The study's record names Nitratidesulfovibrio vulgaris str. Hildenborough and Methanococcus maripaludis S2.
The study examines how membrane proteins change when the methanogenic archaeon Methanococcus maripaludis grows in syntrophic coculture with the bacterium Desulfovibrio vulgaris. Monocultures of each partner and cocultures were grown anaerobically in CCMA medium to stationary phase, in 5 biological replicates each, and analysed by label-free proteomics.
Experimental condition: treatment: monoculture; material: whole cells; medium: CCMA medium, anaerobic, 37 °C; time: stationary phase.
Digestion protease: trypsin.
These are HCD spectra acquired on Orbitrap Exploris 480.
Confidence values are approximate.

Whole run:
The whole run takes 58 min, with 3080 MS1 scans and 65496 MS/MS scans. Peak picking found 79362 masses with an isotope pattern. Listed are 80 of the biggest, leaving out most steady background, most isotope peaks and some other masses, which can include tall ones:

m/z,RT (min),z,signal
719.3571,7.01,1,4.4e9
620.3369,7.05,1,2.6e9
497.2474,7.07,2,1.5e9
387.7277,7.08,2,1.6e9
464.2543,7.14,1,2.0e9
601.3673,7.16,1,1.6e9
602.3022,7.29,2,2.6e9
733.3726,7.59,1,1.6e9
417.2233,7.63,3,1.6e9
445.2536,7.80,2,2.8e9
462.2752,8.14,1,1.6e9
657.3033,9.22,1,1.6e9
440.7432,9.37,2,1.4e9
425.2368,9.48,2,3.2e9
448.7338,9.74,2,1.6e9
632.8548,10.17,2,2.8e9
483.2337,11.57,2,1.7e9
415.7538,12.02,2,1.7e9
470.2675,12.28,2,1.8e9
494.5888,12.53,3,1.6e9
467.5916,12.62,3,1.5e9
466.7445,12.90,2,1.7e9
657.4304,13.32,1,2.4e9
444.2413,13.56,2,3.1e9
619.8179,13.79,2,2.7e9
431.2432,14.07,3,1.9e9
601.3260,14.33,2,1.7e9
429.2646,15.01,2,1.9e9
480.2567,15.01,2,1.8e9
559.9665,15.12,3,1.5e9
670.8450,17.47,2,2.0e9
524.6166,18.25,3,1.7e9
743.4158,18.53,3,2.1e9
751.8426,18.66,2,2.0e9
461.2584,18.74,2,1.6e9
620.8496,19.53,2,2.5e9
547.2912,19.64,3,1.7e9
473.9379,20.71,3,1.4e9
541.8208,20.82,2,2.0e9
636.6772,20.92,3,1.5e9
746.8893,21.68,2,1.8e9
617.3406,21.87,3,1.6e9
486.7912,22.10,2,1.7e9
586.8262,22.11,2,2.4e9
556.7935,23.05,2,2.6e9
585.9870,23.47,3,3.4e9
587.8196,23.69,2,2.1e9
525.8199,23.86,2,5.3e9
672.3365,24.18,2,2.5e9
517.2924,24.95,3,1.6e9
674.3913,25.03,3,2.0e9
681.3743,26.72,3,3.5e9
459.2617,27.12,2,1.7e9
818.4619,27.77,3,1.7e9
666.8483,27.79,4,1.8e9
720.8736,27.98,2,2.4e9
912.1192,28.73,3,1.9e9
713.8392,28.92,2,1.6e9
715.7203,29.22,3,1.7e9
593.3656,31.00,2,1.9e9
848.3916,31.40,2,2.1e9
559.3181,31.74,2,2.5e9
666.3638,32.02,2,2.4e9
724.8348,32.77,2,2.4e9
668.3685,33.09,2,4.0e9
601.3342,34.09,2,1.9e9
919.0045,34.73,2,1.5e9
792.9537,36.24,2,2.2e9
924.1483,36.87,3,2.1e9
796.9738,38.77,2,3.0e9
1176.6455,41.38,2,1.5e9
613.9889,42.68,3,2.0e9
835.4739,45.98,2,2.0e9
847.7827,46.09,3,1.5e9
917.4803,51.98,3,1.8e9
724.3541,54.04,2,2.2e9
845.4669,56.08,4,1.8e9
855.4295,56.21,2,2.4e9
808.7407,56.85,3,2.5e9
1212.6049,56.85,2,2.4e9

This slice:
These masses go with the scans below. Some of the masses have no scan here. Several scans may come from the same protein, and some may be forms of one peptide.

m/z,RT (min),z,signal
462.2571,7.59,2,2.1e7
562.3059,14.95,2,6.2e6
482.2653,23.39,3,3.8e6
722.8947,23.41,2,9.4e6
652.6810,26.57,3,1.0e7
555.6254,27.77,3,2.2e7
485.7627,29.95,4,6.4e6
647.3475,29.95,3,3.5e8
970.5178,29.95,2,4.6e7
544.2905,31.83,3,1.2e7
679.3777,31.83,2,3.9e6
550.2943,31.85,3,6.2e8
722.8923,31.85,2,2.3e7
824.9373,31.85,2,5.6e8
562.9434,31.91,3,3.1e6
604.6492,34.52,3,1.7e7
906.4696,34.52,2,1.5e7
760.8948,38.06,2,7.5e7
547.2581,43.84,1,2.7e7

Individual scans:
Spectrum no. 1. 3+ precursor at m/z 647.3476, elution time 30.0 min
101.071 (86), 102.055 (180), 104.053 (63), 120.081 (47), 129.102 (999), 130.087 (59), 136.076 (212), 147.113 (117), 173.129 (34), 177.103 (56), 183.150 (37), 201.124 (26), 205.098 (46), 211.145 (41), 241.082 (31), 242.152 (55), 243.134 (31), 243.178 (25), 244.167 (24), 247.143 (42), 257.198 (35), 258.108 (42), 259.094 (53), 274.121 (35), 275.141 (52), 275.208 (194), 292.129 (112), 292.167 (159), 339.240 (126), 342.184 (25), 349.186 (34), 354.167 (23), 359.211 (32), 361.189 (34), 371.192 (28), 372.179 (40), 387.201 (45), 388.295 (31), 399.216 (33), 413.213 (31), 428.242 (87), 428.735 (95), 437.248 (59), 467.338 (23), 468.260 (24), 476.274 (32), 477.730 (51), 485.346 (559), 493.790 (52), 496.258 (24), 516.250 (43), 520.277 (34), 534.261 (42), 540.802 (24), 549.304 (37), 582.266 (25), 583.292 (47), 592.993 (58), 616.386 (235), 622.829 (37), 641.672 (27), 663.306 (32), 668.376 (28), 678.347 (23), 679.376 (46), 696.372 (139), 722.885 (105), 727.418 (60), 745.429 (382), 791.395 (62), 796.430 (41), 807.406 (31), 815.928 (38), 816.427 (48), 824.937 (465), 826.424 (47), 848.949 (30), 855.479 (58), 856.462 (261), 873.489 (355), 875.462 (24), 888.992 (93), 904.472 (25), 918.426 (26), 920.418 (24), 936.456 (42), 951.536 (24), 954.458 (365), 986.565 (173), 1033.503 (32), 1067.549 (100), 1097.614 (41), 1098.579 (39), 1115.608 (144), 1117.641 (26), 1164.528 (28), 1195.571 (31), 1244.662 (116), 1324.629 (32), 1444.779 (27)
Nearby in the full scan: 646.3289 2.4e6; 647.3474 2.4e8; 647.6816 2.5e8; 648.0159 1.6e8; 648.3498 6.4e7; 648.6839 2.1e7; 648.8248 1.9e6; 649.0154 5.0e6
Candidate peptides:
- YKGFSLEELQEMPIKK: very strong
Source protein: Small ribosomal subunit protein uS19 (rps19, Q6LX07)
Assigned peaks: 101.071 imm Q; 102.055 imm E; 104.053 imm M; 120.081 imm F; 129.102 y1-18; 130.087 y1-17; 136.076 imm Y; 147.113 y1; 173.129 internal SL-28; 177.103 internal GF-28; 183.150 internal PI-28; 201.124 internal SL; 205.098 internal GF; 211.145 internal PI; 241.082 internal EE-18; 242.152 internal LQ; 243.134 internal LE; 243.178 y4^2+; 257.198 y2-18; 258.108 internal QE; 259.094 internal EE; 274.121 internal GFS-18; 275.141 b2-17; 275.208 y2; 292.129 internal GFS; 292.167 b2; 339.240 internal PIK; 342.184 internal MPI; 349.186 b3; 354.167 internal LEE-18; 371.192 internal ELQ; 372.179 internal LEE; 388.295 y3; 413.213 b7^2+; 428.242 y7-18^2+; 428.735 y7-17^2+; 437.248 y7^2+; 467.338 y4-18; 468.260 a4; 477.730 b8^2+; 485.346 y4; 493.790 y8^2+; 496.258 b4; 549.304 y9-18^2+; 583.292 b5; 592.993 y15^3+; 616.386 y5; 622.829 y10^2+; 641.672 prec-17^3+; 668.376 a6; 679.376 y11^2+; 696.372 b6; 722.885 y12^2+; 727.418 y6-18; 745.429 y6; 796.430 y13^2+; 807.406 b7-18; 815.928 y14-18^2+; 816.427 y14-17^2+; 824.937 y14^2+; 855.479 y7-18; 856.462 y7-17; 873.489 y7; 888.992 y15^2+; 936.456 b8-18; 954.458 b8; 986.565 y8; 1067.549 b9; 1097.614 y9-18; 1098.579 y9-17; 1115.608 y9; 1244.662 y10; 1324.629 b11; 1444.779 y12

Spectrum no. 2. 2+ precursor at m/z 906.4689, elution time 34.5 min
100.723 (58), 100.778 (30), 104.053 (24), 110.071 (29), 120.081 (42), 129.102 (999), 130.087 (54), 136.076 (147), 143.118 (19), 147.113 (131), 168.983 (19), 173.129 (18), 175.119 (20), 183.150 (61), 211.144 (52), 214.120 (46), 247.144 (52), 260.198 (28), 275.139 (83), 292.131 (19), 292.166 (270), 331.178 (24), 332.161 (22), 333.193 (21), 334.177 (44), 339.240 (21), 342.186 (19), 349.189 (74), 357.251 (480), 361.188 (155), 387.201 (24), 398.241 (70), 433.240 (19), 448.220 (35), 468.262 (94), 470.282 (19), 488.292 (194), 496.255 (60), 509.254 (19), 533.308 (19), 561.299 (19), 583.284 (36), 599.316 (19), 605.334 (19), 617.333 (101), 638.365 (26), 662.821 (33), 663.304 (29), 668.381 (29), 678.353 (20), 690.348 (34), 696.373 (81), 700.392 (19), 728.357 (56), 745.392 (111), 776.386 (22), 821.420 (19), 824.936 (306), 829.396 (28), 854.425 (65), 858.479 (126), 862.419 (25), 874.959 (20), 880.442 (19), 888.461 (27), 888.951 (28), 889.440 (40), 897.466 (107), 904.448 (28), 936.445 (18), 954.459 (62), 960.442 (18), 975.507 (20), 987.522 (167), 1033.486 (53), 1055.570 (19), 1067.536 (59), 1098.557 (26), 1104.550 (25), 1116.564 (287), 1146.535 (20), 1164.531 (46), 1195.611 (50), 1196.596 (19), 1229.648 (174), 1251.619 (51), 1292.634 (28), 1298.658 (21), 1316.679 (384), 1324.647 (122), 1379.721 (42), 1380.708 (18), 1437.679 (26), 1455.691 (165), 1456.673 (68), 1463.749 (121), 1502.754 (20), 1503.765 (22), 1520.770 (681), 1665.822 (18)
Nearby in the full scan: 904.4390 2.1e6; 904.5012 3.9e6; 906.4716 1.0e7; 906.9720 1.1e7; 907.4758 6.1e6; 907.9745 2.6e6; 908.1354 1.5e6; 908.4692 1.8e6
Compared with scan 1, this peptide measures about 128.10 Da lighter. Shared peaks include that scan's b3, b4, b5, b6, b8, b9, b11 and y1. Shifted by that mass: that scan's y3 to 260.198 (y2 here), y4 to 357.251 (y3 here), y5 to 488.292 (y4 here), y6 to 617.333 (y5 here), y7 to 745.392 (y6 here).
Candidate peptides:
- YKGFSLEELQEMPIK: very strong
Source protein: Small ribosomal subunit protein uS19 (rps19, Q6LX07)
Assigned peaks: 104.053 imm M; 120.081 imm F; 129.102 y1-18; 130.087 y1-17; 136.076 imm Y; 147.113 y1; 183.150 internal PI-28; 211.144 internal PI; 260.198 y2; 275.139 b2-17; 292.131 internal GFS; 292.166 b2; 331.178 b3-18; 332.161 b3-17; 333.193 internal KGF; 339.240 y3-18; 342.186 internal MPI; 349.189 b3; 357.251 y3; 468.262 a4; 470.282 y4-18; 488.292 y4; 496.255 b4; 583.284 b5; 617.333 y5; 662.821 b11^2+; 668.381 a6; 696.373 b6; 745.392 y6; 824.936 y14^2+; 858.479 y7; 897.466 prec-18^2+; 936.445 b8-18; 954.459 b8; 987.522 y8; 1067.536 b9; 1098.557 y9-18; 1116.564 y9; 1195.611 b10; 1229.648 y10; 1298.658 y11-18; 1316.679 y11; 1324.647 b11; 1437.679 b12-18; 1455.691 b12; 1463.749 y12; 1502.754 y13-18; 1503.765 y13-18 13C; 1520.770 y13; 1665.822 b14

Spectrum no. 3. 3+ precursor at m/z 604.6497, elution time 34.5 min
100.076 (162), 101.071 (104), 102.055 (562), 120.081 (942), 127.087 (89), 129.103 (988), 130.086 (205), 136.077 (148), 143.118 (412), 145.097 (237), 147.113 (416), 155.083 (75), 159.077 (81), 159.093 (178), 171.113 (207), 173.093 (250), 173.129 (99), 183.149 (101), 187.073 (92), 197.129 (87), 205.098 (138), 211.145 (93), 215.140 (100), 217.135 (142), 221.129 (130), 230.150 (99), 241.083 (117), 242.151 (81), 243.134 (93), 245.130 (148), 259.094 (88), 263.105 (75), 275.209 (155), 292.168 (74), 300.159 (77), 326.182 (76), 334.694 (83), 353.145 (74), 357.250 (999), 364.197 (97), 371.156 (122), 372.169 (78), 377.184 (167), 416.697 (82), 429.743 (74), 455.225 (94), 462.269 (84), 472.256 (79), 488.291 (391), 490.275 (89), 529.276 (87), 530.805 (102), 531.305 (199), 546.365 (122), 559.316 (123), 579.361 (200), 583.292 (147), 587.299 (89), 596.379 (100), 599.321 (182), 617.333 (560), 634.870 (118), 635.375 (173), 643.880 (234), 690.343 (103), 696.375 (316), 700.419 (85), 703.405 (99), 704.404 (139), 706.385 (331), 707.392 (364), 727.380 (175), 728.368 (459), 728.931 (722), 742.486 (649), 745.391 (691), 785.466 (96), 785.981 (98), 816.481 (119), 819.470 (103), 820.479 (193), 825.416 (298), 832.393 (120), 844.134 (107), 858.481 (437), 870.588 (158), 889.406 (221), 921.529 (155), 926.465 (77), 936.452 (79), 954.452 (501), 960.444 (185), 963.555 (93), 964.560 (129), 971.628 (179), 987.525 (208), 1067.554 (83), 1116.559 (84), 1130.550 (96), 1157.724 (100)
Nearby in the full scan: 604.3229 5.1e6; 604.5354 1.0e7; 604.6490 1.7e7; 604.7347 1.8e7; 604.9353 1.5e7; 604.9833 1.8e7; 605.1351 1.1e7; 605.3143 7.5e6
The same neutral mass as scan 2, at another charge and at about the same time. Recurring here: that scan's y1, y3, y4, y5, y6, y7, y8 and y9.
Candidate peptides:
- YKGFSLEELQEMPIK: very strong
Source protein: Small ribosomal subunit protein uS19 (rps19, Q6LX07)
Assigned peaks: 101.071 imm Q; 102.055 imm E; 120.081 imm F; 129.103 y1-18; 130.086 y1-17; 136.077 imm Y; 147.113 y1; 292.168 b2; 300.159 y5-18^2+; 357.250 y3; 364.197 y6-18^2+; 429.743 y7^2+; 488.291 y4; 583.292 b5; 599.321 y5-18; 617.333 y5; 696.375 b6; 727.380 y6-18; 728.368 y6-17; 745.391 y6; 825.416 b7; 858.481 y7; 926.465 a8; 936.452 b8-18; 954.452 b8; 987.525 y8; 1067.554 b9; 1116.559 y9
Likely interfering peptide: ATFGIGPGDKATFDALGIEWTKPVGTIKK (5+, m/z 604.53): 173.093 b2; 275.209 y2; 377.184 b4; 546.365 y5; 742.486 y7; 971.628 y9

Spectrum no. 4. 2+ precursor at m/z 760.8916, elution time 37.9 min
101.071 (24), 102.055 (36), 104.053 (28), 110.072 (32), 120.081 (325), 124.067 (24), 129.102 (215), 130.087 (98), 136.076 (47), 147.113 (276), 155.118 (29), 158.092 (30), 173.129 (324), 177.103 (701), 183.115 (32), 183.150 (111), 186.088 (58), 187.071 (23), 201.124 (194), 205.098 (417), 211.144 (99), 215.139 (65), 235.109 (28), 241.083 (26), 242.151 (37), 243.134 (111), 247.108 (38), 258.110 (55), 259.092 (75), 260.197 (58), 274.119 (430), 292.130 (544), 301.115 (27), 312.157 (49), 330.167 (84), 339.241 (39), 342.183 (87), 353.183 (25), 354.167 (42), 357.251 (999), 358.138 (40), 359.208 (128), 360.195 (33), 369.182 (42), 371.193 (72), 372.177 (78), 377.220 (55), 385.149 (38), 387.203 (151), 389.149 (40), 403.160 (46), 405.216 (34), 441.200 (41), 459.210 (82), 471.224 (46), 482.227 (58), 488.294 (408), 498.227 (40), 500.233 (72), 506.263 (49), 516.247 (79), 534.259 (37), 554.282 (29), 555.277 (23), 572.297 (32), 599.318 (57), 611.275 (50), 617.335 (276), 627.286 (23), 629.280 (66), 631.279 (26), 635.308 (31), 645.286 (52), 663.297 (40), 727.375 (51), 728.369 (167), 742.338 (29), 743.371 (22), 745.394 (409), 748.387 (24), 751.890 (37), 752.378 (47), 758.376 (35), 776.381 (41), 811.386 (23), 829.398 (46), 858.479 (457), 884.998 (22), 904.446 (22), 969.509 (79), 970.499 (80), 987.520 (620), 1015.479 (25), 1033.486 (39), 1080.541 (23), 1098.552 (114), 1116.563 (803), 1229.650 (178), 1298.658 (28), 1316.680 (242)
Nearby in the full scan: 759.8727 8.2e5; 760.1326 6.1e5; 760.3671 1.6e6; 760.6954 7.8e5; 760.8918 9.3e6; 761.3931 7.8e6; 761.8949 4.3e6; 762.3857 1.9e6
Compared with scan 2, this peptide measures about 291.15 Da lighter. Recurring here: that scan's y4, y5, y6, y7, y8, y9, y10 and y11. Shifted by that mass: scan 2's b4 to 205.098 (b2 here), b5 to 292.130 (b3 here), b6 to 405.216 (b4 here), b8 to 663.297 (b6 here), b9 to 776.381 (b7 here).
Candidate peptides:
- GFSLEELQEMPIK: very strong
Source protein: Small ribosomal subunit protein uS19 (rps19, Q6LX07)
Assigned peaks: 101.071 imm Q; 102.055 imm E; 104.053 imm M; 120.081 imm F; 129.102 y1-18; 130.087 y1-17; 147.113 y1; 173.129 internal SL-28; 177.103 a2; 183.115 internal SL-18; 183.150 internal PI-28; 201.124 internal SL; 205.098 b2; 211.144 internal PI; 215.139 internal LE-28; 235.109 internal FS; 241.083 internal EE-18; 242.151 internal LQ; 243.134 internal LE; 258.110 internal QE; 259.092 internal EE; 260.197 y2; 274.119 b3-18; 292.130 b3; 312.157 internal SLE-18; 330.167 internal SLE; 339.241 y3-18; 342.183 internal MPI; 353.183 internal ELQ-18; 354.167 internal LEE-18; 357.251 y3; 371.193 internal ELQ; 372.177 internal LEE; 377.220 a4; 387.203 b4-18; 389.149 internal QEM; 405.216 b4; 459.210 internal SLEE; 488.294 y4; 500.233 internal EELQ; 506.263 a5; 516.247 b5-18; 534.259 b5; 599.318 y5-18; 617.335 y5; 635.308 a6; 645.286 b6-18; 663.297 b6; 727.375 y6-18; 728.369 y6-17; 745.394 y6; 748.387 a7; 751.890 prec-18^2+; 752.378 prec-17^2+; 758.376 b7-18; 776.381 b7; 858.479 y7; 904.446 b8; 969.509 y8-18; 970.499 y8-17; 987.520 y8; 1015.479 b9-18; 1033.486 b9; 1098.552 y9-18; 1116.563 y9; 1229.650 y10; 1298.658 y11-18; 1316.680 y11

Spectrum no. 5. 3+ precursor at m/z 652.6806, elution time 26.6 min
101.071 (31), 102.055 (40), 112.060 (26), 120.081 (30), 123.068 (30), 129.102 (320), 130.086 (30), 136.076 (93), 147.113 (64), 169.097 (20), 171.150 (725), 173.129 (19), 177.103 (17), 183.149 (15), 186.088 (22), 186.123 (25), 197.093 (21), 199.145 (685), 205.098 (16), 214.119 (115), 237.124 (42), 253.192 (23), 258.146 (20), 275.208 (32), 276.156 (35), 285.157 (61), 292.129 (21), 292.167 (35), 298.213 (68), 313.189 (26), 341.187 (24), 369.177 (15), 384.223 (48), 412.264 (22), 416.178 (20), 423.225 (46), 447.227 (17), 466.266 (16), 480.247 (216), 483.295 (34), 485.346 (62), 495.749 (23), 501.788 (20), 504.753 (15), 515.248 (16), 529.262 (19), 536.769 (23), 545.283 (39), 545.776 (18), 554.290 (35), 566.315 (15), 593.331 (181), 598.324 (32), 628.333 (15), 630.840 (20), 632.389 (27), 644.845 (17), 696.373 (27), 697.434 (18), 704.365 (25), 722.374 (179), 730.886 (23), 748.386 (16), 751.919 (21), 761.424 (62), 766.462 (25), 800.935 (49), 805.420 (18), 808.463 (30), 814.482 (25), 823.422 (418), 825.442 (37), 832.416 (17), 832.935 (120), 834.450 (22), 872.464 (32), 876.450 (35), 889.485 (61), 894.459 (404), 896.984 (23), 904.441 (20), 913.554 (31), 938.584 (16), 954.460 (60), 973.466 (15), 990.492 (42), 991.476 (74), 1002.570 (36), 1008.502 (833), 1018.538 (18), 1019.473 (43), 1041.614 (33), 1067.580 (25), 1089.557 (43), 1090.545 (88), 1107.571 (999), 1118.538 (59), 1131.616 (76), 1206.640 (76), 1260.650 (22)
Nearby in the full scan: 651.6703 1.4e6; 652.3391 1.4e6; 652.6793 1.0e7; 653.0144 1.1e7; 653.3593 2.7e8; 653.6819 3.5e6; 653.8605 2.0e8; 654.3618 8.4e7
Compared with scan 1, this peptide measures about 16.00 Da heavier. Shared peaks include that scan's b2, b6, b8, y1, y2 and y4. Moved by the same mass, divided by the ion's charge: scan 1's y5 to 632.389, y6 to 761.424, y7 to 889.485, y8 to 1002.570, y8^2+ to 501.788.
Candidate peptides:
- YKGFSLEELQEM[+15.9949]PIKK: strong
Source protein: Small ribosomal subunit protein uS19 (rps19, Q6LX07)
Assigned peaks: 101.071 imm Q; 102.055 imm E; 120.081 imm F; 129.102 y1-18; 130.086 y1-17; 136.076 imm Y; 147.113 y1; 275.208 y2; 292.167 b2; 485.346 y4; 501.788 y8^2+; 566.315 y9^2+; 598.324 y15^3+; 632.389 y5; 696.373 b6; 722.374 y12-17^2+; 730.886 y12^2+; 761.424 y6; 800.935 y14-64^2+; 832.416 b14-18^2+; 832.935 y14^2+; 872.464 y7-17; 889.485 y7; 896.984 y15^2+; 954.460 b8; 1002.570 y8; 1131.616 y9; 1260.650 y10
Likely interfering peptide: VVVNATEIGFEK (2+, m/z 653.36): 199.145 b2; 276.156 y2; 298.213 b3; 423.225 y3; 480.247 y4; 483.295 b5; 593.331 y5; 823.422 y7; 894.459 y8; 1008.502 y9; 1107.571 y10; 1206.640 y11

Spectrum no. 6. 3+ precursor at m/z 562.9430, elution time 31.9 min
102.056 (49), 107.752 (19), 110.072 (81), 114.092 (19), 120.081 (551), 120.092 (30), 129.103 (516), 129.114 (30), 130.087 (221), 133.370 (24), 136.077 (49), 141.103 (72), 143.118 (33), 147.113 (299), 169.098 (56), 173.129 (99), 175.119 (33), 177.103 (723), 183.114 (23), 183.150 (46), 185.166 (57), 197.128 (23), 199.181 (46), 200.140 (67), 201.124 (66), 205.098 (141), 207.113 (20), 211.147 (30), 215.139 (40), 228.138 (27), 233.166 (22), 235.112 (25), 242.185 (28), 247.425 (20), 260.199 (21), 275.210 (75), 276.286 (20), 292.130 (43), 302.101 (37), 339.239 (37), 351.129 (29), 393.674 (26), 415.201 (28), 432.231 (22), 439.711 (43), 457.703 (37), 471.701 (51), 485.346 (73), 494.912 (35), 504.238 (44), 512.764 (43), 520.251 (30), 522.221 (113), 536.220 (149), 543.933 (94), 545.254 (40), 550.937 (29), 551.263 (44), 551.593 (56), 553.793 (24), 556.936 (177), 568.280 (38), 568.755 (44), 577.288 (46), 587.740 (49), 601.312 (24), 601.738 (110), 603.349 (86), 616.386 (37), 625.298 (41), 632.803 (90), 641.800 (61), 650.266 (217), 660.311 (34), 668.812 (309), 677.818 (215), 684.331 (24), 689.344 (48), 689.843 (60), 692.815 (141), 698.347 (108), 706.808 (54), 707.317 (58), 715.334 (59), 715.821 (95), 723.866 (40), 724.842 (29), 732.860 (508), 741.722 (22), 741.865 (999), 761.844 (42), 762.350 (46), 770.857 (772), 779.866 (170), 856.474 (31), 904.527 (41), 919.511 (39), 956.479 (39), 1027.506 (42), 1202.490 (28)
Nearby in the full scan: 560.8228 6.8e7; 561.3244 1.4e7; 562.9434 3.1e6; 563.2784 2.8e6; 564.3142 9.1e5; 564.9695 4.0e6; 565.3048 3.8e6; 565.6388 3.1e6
Relative to scan 4, this peptide measures about 166.04 Da heavier. Shared peaks include scan 4's b2, b3 and y1.
Candidate peptides:
- GFSLEELQEMPIKK with a calcium ion in place of two protons (+37.947 Da) (unlocalised): strong
Source protein: Small ribosomal subunit protein uS19 (rps19, Q6LX07)
Assigned peaks: 102.056 imm E; 120.081 imm F; 129.103 y1-18; 130.087 y1-17; 147.113 y1; 173.129 internal SL-28; 177.103 a2; 183.114 internal SL-18; 201.124 internal SL; 205.098 b2; 242.185 internal IK; 275.210 y2; 292.130 b3; 339.239 internal PIK; 485.346 y4; 494.912 y12^3+; 543.933 y13^3+; 556.936 prec-18^3+; 568.280 y9-18^2+; 577.288 y9^2+; 616.386 y5; 632.803 y10-18^2+; 641.800 y10^2+; 689.344 y11-18^2+; 689.843 y11-17^2+; 698.347 y11^2+; 732.860 y12-18^2+; 741.865 y12^2+; 761.844 b13-18^2+; 762.350 b13-17^2+; 770.857 b13^2+

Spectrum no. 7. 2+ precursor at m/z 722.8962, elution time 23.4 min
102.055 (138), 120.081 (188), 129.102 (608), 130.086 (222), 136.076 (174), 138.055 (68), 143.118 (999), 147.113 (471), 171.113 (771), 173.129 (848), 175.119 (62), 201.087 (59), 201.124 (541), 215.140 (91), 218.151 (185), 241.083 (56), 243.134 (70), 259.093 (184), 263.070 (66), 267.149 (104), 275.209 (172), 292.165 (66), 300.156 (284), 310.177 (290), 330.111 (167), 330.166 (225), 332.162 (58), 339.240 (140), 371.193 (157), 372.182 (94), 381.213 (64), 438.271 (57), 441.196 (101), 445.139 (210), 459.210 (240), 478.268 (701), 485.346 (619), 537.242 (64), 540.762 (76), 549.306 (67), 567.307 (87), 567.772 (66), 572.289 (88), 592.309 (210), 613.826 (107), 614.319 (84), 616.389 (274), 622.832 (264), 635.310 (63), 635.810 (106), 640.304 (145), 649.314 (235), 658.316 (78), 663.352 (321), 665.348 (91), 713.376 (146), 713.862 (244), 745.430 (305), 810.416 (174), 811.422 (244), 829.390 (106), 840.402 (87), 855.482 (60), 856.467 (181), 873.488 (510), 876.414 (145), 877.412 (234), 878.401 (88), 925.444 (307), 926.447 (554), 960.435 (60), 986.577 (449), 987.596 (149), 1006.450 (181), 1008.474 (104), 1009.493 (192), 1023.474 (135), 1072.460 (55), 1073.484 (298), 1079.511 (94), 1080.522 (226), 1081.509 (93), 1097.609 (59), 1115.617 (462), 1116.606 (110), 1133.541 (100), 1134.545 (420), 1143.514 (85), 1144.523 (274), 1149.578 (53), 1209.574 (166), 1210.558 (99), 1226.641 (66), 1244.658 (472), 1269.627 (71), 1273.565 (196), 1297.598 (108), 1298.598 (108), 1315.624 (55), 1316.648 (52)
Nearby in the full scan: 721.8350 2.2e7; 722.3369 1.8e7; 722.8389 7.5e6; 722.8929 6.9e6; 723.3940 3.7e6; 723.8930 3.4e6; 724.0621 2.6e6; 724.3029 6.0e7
Relative to scan 1, the neutral mass is about 495.24 Da lighter. Recurring here: that scan's y4, y5, y6, y7, y8, y9, y10 and y10^2+. Moved by the same mass: scan 1's b6 to 201.124 (b2 here), b8 to 459.210 (b4 here), b11 to 829.390 (b7 here).
Candidate peptides:
- SLEELQEMPIKK: very strong
Source protein: Small ribosomal subunit protein uS19 (rps19, Q6LX07)
Assigned peaks: 102.055 imm E; 129.102 y1-18; 130.086 y1-17; 147.113 y1; 173.129 a2; 201.124 b2; 275.209 y2; 330.166 b3; 339.240 internal PIK; 371.193 internal ELQ; 441.196 b4-18; 459.210 b4; 485.346 y4; 549.306 y9-18^2+; 572.289 b5; 613.826 y10-18^2+; 614.319 y10-17^2+; 616.389 y5; 622.832 y10^2+; 745.430 y6; 829.390 b7; 855.482 y7-18; 856.467 y7-17; 873.488 y7; 960.435 b8; 986.577 y8; 1097.609 y9-18; 1115.617 y9; 1226.641 y10-18; 1244.658 y10

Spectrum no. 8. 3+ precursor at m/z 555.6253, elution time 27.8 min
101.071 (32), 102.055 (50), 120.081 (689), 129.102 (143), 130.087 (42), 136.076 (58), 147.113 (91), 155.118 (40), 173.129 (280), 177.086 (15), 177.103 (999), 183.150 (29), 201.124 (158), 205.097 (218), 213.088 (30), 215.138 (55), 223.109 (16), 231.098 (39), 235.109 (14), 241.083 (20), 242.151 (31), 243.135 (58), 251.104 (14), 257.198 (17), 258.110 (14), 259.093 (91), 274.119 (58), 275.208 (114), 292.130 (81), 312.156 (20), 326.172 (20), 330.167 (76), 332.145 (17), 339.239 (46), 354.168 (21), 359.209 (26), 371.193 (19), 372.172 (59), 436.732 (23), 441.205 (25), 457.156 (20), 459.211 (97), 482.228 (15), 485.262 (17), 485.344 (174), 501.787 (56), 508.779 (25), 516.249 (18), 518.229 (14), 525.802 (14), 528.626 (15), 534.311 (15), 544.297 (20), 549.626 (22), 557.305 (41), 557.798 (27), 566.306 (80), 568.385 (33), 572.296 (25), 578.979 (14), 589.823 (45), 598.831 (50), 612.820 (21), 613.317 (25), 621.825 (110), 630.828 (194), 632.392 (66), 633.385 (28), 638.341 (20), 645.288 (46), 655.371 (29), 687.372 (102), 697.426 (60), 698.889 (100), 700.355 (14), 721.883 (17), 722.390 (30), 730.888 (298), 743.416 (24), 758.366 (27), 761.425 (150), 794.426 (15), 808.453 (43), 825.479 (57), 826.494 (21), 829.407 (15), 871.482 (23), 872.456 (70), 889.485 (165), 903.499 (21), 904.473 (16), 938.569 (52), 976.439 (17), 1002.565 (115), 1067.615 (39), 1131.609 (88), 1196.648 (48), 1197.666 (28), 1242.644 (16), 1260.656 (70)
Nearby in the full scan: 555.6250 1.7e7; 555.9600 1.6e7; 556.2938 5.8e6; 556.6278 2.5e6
Relative to scan 5, the neutral mass is about 291.17 Da lighter. The peaks in common include that scan's y6, y7, y8, y8^2+, y9, y9^2+, y10 and y12^2+.
Candidate peptides:
- GFSLEELQEM[+15.9949]PIKK: very strong
Source protein: Small ribosomal subunit protein uS19 (rps19, Q6LX07)
Assigned peaks: 101.071 imm Q; 102.055 imm E; 120.081 imm F; 129.102 y1-18; 130.087 y1-17; 147.113 y1; 173.129 internal SL-28; 177.103 a2; 201.124 internal SL; 205.097 b2; 215.138 internal LE-28; 231.098 internal EE-28; 235.109 internal FS; 241.083 internal EE-18; 242.151 internal LQ; 243.135 internal LE; 257.198 y2-18; 258.110 internal QE; 259.093 internal EE; 274.119 b3-18; 275.208 y2; 292.130 b3; 312.156 internal SLE-18; 330.167 internal SLE; 339.239 internal PIK; 371.193 internal ELQ; 436.732 y7-17^2+; 459.211 internal SLEE; 485.262 internal LEEL; 485.344 y4; 501.787 y8^2+; 516.249 b5-18; 518.229 internal LQEM[+15.9949]; 534.311 y9-64^2+; 549.626 prec-18^3+; 557.305 y9-18^2+; 557.798 y9-17^2+; 566.306 y9^2+; 568.385 y5-64; 598.831 y10-64^2+; 621.825 y10-18^2+; 630.828 y10^2+; 645.288 b6-18; 655.371 y11-64^2+; 687.372 y11^2+; 697.426 y6-64; 698.889 y12-64^2+; 721.883 y12-18^2+; 730.888 y12^2+; 743.416 y6-18; 758.366 b7-18; 761.425 y6; 825.479 y7-64; 872.456 y7-17; 889.485 y7; 938.569 y8-64; 1002.565 y8; 1067.615 y9-64; 1131.609 y9; 1196.648 y10-64; 1242.644 y10-18; 1260.656 y10

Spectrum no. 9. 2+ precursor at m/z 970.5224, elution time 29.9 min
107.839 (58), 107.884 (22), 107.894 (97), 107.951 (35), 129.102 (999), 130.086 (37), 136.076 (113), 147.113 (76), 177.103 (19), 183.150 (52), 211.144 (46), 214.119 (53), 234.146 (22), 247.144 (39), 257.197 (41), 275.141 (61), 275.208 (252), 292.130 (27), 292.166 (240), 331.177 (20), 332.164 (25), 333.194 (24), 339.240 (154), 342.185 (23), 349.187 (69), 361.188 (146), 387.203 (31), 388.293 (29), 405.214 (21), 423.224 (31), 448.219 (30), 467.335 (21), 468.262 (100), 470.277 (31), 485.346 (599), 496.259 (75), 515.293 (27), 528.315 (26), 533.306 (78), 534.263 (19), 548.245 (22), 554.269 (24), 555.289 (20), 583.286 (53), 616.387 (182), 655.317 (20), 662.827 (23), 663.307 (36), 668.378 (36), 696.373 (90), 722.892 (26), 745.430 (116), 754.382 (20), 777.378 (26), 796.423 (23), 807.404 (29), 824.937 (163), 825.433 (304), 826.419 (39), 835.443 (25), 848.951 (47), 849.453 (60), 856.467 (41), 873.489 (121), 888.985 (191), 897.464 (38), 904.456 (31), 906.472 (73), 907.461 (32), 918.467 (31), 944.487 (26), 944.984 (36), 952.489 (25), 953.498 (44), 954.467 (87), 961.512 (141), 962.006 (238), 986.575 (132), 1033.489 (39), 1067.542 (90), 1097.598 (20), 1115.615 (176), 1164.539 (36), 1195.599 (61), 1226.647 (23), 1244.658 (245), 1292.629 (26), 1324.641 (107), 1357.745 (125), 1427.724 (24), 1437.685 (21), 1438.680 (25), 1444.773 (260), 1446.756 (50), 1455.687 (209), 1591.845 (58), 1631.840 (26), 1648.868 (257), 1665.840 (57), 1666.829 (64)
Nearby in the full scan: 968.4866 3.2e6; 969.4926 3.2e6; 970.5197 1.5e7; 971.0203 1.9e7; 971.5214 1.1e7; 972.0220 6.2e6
Same neutral mass as scan 1, at another charge and at about the same time. Shared peaks include scan 1's y8, y9, y10, y12, y12^2+, y13^2+, y14^2+ and y15^2+.
Candidate peptides:
- YKGFSLEELQEMPIKK: very strong
Source protein: Small ribosomal subunit protein uS19 (rps19, Q6LX07)
Assigned peaks: 129.102 y1-18; 130.086 y1-17; 136.076 imm Y; 147.113 y1; 183.150 internal PI-28; 211.144 internal PI; 257.197 y2-18; 275.141 b2-17; 275.208 y2; 292.130 internal GFS; 292.166 b2; 331.177 b3-18; 332.164 b3-17; 333.194 internal KGF; 339.240 internal PIK; 342.185 internal MPI; 349.187 b3; 388.293 y3; 405.214 internal GFSL; 467.335 y4-18; 468.262 a4; 485.346 y4; 496.259 b4; 583.286 b5; 616.387 y5; 662.827 b11^2+; 668.378 a6; 696.373 b6; 722.892 y12^2+; 745.430 y6; 796.423 y13^2+; 807.404 b7-18; 824.937 y14^2+; 825.433 y14^2+ 13C; 856.467 y7-17; 873.489 y7; 888.985 y15^2+; 897.464 b15^2+; 954.467 b8; 961.512 prec-18^2+; 962.006 prec-17^2+; 986.575 y8; 1067.542 b9; 1097.598 y9-18; 1115.615 y9; 1195.599 b10; 1226.647 y10-18; 1244.658 y10; 1324.641 b11; 1357.745 y11; 1437.685 b12-18; 1438.680 b12-18 13C; 1444.773 y12; 1455.687 b12; 1591.845 y13; 1631.840 y14-17; 1648.868 y14

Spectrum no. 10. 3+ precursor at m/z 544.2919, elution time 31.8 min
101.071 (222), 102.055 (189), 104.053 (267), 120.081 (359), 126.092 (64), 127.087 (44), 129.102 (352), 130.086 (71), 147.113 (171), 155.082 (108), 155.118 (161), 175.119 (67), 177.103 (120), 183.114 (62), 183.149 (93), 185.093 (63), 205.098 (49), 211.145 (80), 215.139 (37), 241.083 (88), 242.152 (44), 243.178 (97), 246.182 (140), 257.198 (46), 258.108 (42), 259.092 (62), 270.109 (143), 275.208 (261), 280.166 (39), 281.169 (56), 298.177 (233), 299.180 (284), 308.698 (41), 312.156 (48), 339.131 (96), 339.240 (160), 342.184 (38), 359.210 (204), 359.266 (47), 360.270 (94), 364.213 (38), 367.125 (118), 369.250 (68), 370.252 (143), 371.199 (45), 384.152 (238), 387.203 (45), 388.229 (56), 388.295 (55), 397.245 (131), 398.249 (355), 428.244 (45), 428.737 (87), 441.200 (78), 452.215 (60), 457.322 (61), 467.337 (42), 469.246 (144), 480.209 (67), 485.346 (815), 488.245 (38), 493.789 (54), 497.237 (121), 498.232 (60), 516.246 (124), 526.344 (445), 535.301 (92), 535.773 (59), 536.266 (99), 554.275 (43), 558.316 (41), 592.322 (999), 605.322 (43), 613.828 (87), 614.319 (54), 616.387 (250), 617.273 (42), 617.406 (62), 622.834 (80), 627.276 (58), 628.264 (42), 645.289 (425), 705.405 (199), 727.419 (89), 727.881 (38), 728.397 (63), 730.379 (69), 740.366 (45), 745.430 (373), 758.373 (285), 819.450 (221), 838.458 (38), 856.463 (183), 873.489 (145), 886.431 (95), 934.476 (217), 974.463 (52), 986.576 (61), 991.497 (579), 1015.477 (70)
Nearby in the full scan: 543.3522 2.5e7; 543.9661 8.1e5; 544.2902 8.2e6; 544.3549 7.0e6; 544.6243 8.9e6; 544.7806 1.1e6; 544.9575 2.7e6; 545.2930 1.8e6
Against scan 8, the neutral mass is about 34.00 Da lighter. Recurring here: that scan's b2, y1, y2 and y4.
Candidate peptides:
- GFS[-18.0106]LEELQEMPIKK: weak
- GFSLE[-18.0106]ELQEMPIKK: very weak
Positional isomers that this scan does not fully resolve.
Source protein: Small ribosomal subunit protein uS19 (rps19, Q6LX07)
Assigned peaks (top candidate): 101.071 imm Q; 102.055 imm E; 104.053 imm M; 120.081 imm F; 129.102 y1-18; 130.086 y1-17; 147.113 y1; 177.103 a2; 205.098 b2; 243.178 y4^2+; 257.198 y2-18; 275.208 y2; 308.698 y5^2+; 312.156 internal S[-18.0106]LE; 339.240 internal PIK; 342.184 internal MPI; 359.210 a4; 364.213 y6-18^2+; 387.203 b4; 388.295 y3; 428.244 y7-18^2+; 428.737 y7-17^2+; 441.200 internal S[-18.0106]LEE; 467.337 y4-18; 485.346 y4; 493.789 y8^2+; 498.232 b5-18; 516.246 b5; 558.316 y9^2+; 613.828 y10-18^2+; 614.319 y10-17^2+; 616.387 y5; 622.834 y10^2+; 627.276 b6-18; 645.289 b6; 727.419 y6-18; 728.397 y6-17; 730.379 a7; 740.366 b7-18; 745.430 y6; 758.373 b7; 856.463 y7-17; 873.489 y7; 886.431 b8; 986.576 y8; 1015.477 b9

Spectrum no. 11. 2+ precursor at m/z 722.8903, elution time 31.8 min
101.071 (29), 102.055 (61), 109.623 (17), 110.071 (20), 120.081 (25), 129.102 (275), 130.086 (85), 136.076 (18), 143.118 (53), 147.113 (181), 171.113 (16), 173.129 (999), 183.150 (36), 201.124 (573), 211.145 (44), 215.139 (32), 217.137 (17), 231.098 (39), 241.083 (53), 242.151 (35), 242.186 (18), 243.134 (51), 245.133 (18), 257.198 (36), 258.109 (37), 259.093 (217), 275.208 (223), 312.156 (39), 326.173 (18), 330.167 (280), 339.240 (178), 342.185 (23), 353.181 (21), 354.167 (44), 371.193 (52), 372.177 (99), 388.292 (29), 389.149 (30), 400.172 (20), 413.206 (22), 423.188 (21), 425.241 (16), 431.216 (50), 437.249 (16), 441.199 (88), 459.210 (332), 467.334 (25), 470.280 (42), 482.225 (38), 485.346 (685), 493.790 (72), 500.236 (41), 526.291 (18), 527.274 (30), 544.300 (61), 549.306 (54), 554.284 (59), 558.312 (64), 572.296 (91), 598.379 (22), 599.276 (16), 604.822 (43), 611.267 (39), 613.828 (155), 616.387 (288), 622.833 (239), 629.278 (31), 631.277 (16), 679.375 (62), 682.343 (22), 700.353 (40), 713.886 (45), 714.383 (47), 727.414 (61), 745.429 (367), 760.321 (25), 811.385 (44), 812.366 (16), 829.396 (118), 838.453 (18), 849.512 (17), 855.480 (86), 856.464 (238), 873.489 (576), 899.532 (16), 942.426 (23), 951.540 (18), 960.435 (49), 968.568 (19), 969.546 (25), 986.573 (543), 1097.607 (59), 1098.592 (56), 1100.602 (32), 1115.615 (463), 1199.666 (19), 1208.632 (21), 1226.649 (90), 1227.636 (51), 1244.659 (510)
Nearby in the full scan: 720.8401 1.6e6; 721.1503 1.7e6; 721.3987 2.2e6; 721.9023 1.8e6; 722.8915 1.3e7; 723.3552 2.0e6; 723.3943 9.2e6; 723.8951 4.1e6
Same precursor as scan 7, but 8 min later. Recurring here: scan 7's y4, y5, y6, y7, y8, y9, y10 and y10^2+.
Candidate peptides:
- SLEELQEMPIKK: very strong
Source protein: Small ribosomal subunit protein uS19 (rps19, Q6LX07)
Assigned peaks: 101.071 imm Q; 102.055 imm E; 129.102 y1-18; 130.086 y1-17; 147.113 y1; 173.129 a2; 183.150 internal PI-28; 201.124 b2; 211.145 internal PI; 215.139 internal LE-28; 231.098 internal EE-28; 241.083 internal EE-18; 242.151 internal LQ; 242.186 internal IK; 243.134 internal LE; 257.198 y2-18; 258.109 internal QE; 259.093 internal EE; 275.208 y2; 312.156 b3-18; 330.167 b3; 339.240 internal PIK; 342.185 internal MPI; 353.181 internal ELQ-18; 354.167 internal LEE-18; 371.193 internal ELQ; 372.177 internal LEE; 388.292 y3; 389.149 internal QEM; 431.216 a4; 437.249 y7^2+; 441.199 b4-18; 459.210 b4; 467.334 y4-18; 470.280 internal MPIK; 485.346 y4; 493.790 y8^2+; 500.236 internal EELQ; 544.300 a5; 549.306 y9-18^2+; 554.284 b5-18; 558.312 y9^2+; 572.296 b5; 613.828 y10-18^2+; 616.387 y5; 622.833 y10^2+; 679.375 y11^2+; 682.343 b6-18; 700.353 b6; 713.886 prec-18^2+; 714.383 prec-17^2+; 727.414 y6-18; 745.429 y6; 811.385 b7-18; 812.366 b7-17; 829.396 b7; 855.480 y7-18; 856.464 y7-17; 873.489 y7; 942.426 b8-18; 960.435 b8; 968.568 y8-18; 969.546 y8-17; 986.573 y8; 1097.607 y9-18; 1098.592 y9-17; 1115.615 y9; 1226.649 y10-18; 1227.636 y10-17; 1244.659 y10

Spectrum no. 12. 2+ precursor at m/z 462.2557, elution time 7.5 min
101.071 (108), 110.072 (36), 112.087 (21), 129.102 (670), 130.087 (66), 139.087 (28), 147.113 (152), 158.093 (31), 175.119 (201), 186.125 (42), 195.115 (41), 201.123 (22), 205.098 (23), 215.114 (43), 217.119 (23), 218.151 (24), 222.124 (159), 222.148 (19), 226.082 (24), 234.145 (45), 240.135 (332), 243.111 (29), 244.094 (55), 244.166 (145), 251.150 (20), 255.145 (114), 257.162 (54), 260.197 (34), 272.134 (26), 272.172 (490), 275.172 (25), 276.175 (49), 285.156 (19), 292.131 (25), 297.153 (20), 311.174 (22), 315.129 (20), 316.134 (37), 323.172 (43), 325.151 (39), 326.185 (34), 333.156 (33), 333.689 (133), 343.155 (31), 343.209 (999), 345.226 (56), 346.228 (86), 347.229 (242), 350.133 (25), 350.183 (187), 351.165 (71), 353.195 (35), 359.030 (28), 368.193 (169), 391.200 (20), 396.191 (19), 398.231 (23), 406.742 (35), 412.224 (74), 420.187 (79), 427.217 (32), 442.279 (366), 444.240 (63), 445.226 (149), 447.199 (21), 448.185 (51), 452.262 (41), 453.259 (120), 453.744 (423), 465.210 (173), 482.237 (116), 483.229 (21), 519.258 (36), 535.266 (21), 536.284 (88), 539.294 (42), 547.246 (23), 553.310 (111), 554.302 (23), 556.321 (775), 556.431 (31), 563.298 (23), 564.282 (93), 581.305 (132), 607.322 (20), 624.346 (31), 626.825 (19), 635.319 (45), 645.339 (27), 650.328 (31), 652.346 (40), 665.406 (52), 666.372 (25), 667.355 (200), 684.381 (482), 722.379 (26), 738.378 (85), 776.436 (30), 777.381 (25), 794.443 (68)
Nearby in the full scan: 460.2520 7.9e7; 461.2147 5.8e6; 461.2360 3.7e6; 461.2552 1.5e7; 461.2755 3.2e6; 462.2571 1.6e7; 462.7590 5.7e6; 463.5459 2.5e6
Candidate peptides:
- [-17.0265]-QKQNVAPR: very strong
Source protein: Small ribosomal subunit protein uS19 (rps19, Q6LX07)
Assigned peaks: 101.071 imm Q; 112.087 imm R-17; 158.093 y1-17; 175.119 y1; 215.114 internal QN-28; 222.124 b2-18; 240.135 b2; 243.111 internal QN; 255.145 y2-17; 257.162 internal KQ; 272.172 y2; 285.156 internal NVA; 326.185 y3-17; 343.209 y3; 350.183 b3-18; 351.165 b3-17; 368.193 b3; 398.231 y7-17^2+; 406.742 y7^2+; 442.279 y4; 453.744 prec-17^2+; 465.210 b4-17; 482.237 b4; 539.294 y5-17; 553.310 a5; 556.321 y5; 563.298 b5-18; 564.282 b5-17; 581.305 b5; 624.346 a6; 635.319 b6-17; 652.346 b6; 667.355 y6-17; 684.381 y6

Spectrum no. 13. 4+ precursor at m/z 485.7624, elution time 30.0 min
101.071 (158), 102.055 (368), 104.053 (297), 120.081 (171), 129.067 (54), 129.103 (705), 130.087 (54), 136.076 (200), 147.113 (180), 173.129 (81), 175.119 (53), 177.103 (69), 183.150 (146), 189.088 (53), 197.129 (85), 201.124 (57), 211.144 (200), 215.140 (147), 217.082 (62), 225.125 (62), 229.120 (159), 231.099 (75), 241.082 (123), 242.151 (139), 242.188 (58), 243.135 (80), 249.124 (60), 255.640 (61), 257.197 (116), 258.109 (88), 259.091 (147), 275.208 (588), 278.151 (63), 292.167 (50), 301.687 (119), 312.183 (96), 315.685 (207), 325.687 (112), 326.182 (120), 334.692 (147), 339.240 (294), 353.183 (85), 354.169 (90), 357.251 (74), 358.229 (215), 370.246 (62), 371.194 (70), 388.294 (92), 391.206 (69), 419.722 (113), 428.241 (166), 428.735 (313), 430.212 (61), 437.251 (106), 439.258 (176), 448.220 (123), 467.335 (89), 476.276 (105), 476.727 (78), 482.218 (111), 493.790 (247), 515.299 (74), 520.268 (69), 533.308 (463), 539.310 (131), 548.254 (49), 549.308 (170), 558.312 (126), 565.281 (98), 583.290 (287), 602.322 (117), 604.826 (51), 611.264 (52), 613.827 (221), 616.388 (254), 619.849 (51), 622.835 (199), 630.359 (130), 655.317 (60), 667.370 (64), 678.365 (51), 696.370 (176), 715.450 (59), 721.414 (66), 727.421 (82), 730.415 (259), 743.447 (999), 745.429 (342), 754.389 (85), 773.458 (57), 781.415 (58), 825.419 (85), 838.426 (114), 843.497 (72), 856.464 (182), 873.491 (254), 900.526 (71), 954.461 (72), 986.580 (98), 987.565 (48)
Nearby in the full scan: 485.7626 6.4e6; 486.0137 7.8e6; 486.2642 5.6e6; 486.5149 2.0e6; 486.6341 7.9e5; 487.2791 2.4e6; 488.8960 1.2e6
The same neutral mass as scan 1, in a different charge state and at about the same time. Shared peaks include that scan's y3, y5, y6, y7, y7^2+, y8, y8^2+ and y10^2+.
Candidate peptides:
- YKGFSLEELQEMPIKK: very strong
Source protein: Small ribosomal subunit protein uS19 (rps19, Q6LX07)
Assigned peaks: 101.071 imm Q; 102.055 imm E; 104.053 imm M; 120.081 imm F; 129.103 y1-18; 130.087 y1-17; 136.076 imm Y; 147.113 y1; 257.197 y2-18; 275.208 y2; 292.167 b2; 339.240 internal PIK; 353.183 internal ELQ-18; 371.194 internal ELQ; 388.294 y3; 428.241 y7-18^2+; 428.735 y7-17^2+; 437.251 y7^2+; 467.335 y4-18; 493.790 y8^2+; 549.308 y9-18^2+; 558.312 y9^2+; 565.281 b5-18; 583.290 b5; 613.827 y10-18^2+; 616.388 y5; 622.835 y10^2+; 678.365 b6-18; 696.370 b6; 727.421 y6-18; 745.429 y6; 825.419 b7; 856.464 y7-17; 873.491 y7; 954.461 b8; 986.580 y8

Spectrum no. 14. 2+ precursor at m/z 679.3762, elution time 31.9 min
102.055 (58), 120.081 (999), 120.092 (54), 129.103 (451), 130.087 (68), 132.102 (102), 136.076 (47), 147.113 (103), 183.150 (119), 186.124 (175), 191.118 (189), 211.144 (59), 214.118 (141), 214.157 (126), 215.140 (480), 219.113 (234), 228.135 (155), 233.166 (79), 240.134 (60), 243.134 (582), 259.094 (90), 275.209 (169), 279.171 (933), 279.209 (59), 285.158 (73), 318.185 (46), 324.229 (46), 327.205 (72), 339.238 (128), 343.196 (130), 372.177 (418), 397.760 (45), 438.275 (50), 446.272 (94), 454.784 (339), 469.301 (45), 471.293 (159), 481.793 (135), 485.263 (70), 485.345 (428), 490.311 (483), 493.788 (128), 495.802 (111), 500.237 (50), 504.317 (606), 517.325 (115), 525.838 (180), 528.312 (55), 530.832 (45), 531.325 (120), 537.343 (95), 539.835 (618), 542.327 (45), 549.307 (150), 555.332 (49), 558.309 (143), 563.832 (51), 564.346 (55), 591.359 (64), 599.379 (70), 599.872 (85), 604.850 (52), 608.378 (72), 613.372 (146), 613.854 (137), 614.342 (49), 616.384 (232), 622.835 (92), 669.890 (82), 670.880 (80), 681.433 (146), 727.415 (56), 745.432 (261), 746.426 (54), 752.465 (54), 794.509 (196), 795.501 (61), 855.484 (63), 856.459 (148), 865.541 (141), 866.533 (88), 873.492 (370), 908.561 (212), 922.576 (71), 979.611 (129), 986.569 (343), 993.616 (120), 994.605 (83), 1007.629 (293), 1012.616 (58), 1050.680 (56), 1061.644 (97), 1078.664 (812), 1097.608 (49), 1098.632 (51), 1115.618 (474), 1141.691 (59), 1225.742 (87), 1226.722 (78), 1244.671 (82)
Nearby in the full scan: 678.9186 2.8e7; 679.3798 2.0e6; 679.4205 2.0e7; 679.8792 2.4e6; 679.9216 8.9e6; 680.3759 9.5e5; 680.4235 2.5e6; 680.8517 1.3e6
Against scan 11, this peptide measures about 87.03 Da lighter. The two peak together, so the shorter may have broken off the longer in the ion source. Recurring here: that scan's y6, y7, y8, y8^2+, y9, y9^2+, y10 and y10^2+. Moved by the same mass: that scan's b3 to 243.134 (b2 here), b4 to 372.177 (b3 here), b5 to 485.263 (b4 here).
Candidate peptides:
- LEELQEMPIKK: very strong
Source protein: Small ribosomal subunit protein uS19 (rps19, Q6LX07)
Assigned peaks: 102.055 imm E; 129.103 y1-18; 130.087 y1-17; 147.113 y1; 215.140 a2; 243.134 b2; 275.209 y2; 339.238 internal PIK; 372.177 b3; 485.263 b4; 485.345 y4; 493.788 y8^2+; 500.237 internal EELQ; 549.307 y9-18^2+; 558.309 y9^2+; 616.384 y5; 622.835 y10^2+; 727.415 y6-18; 745.432 y6; 855.484 y7-18; 856.459 y7-17; 873.492 y7; 986.569 y8; 1097.608 y9-18; 1115.618 y9; 1244.671 y10

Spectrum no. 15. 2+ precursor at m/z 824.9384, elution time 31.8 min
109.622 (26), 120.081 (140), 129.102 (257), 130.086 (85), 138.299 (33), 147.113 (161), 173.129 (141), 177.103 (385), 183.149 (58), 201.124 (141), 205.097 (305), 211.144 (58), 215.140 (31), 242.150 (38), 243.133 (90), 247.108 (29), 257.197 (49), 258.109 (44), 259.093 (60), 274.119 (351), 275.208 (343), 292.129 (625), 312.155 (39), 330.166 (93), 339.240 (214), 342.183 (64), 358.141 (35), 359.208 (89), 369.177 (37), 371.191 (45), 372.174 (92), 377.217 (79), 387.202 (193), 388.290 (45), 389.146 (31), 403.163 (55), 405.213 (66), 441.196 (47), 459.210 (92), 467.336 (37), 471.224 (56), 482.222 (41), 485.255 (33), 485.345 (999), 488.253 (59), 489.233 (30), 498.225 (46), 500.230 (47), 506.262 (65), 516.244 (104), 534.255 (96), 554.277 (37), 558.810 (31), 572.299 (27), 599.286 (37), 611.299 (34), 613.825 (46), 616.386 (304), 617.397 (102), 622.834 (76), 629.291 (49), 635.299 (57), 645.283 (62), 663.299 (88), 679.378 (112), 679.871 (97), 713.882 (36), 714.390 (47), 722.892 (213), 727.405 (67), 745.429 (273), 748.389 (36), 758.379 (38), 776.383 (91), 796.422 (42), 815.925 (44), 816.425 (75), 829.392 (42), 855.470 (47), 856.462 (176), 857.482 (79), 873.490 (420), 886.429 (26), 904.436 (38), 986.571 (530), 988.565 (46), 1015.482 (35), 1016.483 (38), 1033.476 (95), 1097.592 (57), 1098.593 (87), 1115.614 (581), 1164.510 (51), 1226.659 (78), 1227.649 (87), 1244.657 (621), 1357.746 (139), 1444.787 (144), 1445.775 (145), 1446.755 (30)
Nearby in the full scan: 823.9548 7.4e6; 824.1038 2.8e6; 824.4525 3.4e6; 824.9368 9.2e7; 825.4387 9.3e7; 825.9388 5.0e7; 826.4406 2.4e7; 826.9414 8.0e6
Relative to scan 8, the neutral mass is about 15.99 Da lighter. The peaks in common include scan 8's b2, b3, y1, y2 and y4. Moved by the same mass: scan 8's y6 to 745.429, y7 to 873.490, y8 to 986.571, y9 to 1115.614, y10 to 1244.657.
Candidate peptides:
- GFSLEELQEMPIKK: very strong
Source protein: Small ribosomal subunit protein uS19 (rps19, Q6LX07)
Assigned peaks: 120.081 imm F; 129.102 y1-18; 130.086 y1-17; 147.113 y1; 173.129 internal SL-28; 177.103 a2; 183.149 internal PI-28; 201.124 internal SL; 205.097 b2; 211.144 internal PI; 215.140 internal LE-28; 242.150 internal LQ; 243.133 internal LE; 257.197 y2-18; 258.109 internal QE; 259.093 internal EE; 274.119 b3-18; 275.208 y2; 292.129 b3; 312.155 internal SLE-18; 330.166 internal SLE; 339.240 internal PIK; 342.183 internal MPI; 358.141 internal EMP; 371.191 internal ELQ; 372.174 internal LEE; 377.217 a4; 387.202 b4-18; 388.290 y3; 389.146 internal QEM; 405.213 b4; 459.210 internal SLEE; 467.336 y4-18; 485.345 y4; 506.262 a5; 516.244 b5-18; 534.255 b5; 613.825 y10-18^2+; 616.386 y5; 622.834 y10^2+; 645.283 b6-18; 663.299 b6; 679.378 y11^2+; 713.882 y12-18^2+; 722.892 y12^2+; 745.429 y6; 748.389 a7; 758.379 b7-18; 776.383 b7; 796.422 y13^2+; 815.925 prec-18^2+; 816.425 prec-17^2+; 855.470 y7-18; 856.462 y7-17; 873.490 y7; 886.429 b8-18; 904.436 b8; 986.571 y8; 1015.482 b9-18; 1016.483 b9-18 13C; 1033.476 b9; 1097.592 y9-18; 1098.593 y9-17; 1115.614 y9; 1226.659 y10-18; 1244.657 y10; 1357.746 y11; 1444.787 y12

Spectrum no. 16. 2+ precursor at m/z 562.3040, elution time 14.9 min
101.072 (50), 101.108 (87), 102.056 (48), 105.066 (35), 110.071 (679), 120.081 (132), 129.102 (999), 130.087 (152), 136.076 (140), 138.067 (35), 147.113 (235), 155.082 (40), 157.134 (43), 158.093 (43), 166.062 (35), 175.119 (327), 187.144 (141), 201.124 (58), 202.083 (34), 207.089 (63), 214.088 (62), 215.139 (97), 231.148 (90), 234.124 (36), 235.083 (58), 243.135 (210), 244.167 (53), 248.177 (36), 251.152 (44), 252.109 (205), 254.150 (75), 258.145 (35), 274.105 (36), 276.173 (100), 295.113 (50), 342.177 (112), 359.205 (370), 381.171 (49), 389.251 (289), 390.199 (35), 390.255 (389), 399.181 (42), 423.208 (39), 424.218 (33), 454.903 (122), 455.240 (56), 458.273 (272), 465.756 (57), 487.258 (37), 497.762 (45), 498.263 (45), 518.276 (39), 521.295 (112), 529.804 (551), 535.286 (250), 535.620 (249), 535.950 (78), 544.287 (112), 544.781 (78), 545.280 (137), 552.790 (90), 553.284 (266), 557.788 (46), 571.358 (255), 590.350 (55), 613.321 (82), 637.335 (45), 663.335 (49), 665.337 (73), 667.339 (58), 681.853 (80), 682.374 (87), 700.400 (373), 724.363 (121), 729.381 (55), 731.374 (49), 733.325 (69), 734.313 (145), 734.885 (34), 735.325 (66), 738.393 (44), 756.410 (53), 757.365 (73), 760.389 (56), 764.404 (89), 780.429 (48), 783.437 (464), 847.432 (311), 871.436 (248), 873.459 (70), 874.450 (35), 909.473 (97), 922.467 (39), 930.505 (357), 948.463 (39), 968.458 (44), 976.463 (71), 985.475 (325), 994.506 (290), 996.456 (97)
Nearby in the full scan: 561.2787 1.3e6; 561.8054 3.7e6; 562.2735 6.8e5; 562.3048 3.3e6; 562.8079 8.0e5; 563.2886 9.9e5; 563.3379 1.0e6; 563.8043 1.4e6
Candidate peptides:
- KFM[+15.9949]EIVPSR isolated at M+1: very strong
Source protein: Small ribosomal subunit protein uS19 (rps19, Q6LX07)
Assigned peaks: 101.108 a1; 102.056 imm E; 120.081 imm F; 158.093 y1-17; 175.119 y1; 248.177 a2; 276.173 b2; 342.177 y3-17; 359.205 y3; 423.208 b3; 424.218 y7^2+; 458.273 y4; 465.756 y8-64^2+; 497.762 y8^2+; 498.263 y8^2+ 13C; 529.804 prec-64^2+; 553.284 prec-17^2+; 571.358 y5; 665.337 b5; 700.400 y6; 764.404 b6; 783.437 y7-64; 847.432 y7; 930.505 y8-64; 994.506 y8

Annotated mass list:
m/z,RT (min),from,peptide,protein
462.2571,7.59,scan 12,[-17.0265]-QKQNVAPR,rps19
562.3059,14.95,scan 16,KFM[+15.9949]EIVPSR isolated at M+1,rps19
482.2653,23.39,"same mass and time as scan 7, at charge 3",SLEELQEMPIKK,rps19
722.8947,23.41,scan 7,SLEELQEMPIKK,rps19
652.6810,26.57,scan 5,YKGFSLEELQEM[+15.9949]PIKK,rps19
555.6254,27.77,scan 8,GFSLEELQEM[+15.9949]PIKK,rps19
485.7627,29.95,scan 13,YKGFSLEELQEMPIKK,rps19
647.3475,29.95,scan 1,YKGFSLEELQEMPIKK,rps19
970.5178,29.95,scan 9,YKGFSLEELQEMPIKK,rps19
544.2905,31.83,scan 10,GFS[-18.0106]LEELQEMPIKK (site uncertain),rps19
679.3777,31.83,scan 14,LEELQEMPIKK,rps19
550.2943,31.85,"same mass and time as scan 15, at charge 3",GFSLEELQEMPIKK,rps19
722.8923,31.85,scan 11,SLEELQEMPIKK,rps19
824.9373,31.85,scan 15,GFSLEELQEMPIKK,rps19
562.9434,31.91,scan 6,GFSLEELQEMPIKK with a calcium ion in place of two protons (+37.947 Da); the site is not settled,rps19
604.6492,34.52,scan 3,YKGFSLEELQEMPIK,rps19
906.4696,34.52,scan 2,YKGFSLEELQEMPIK,rps19
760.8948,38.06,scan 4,GFSLEELQEMPIK,rps19
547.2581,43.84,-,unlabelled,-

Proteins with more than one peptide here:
- Scans 1, 2, 3, 4, 5, 6, 7, 8, 9, 10, 11, 12, 13, 14, 15 and 16: 8 peptides of Small ribosomal subunit protein uS19 (rps19, Q6LX07). These scans cover residues 19-26 and 33-56 of its 161 residues.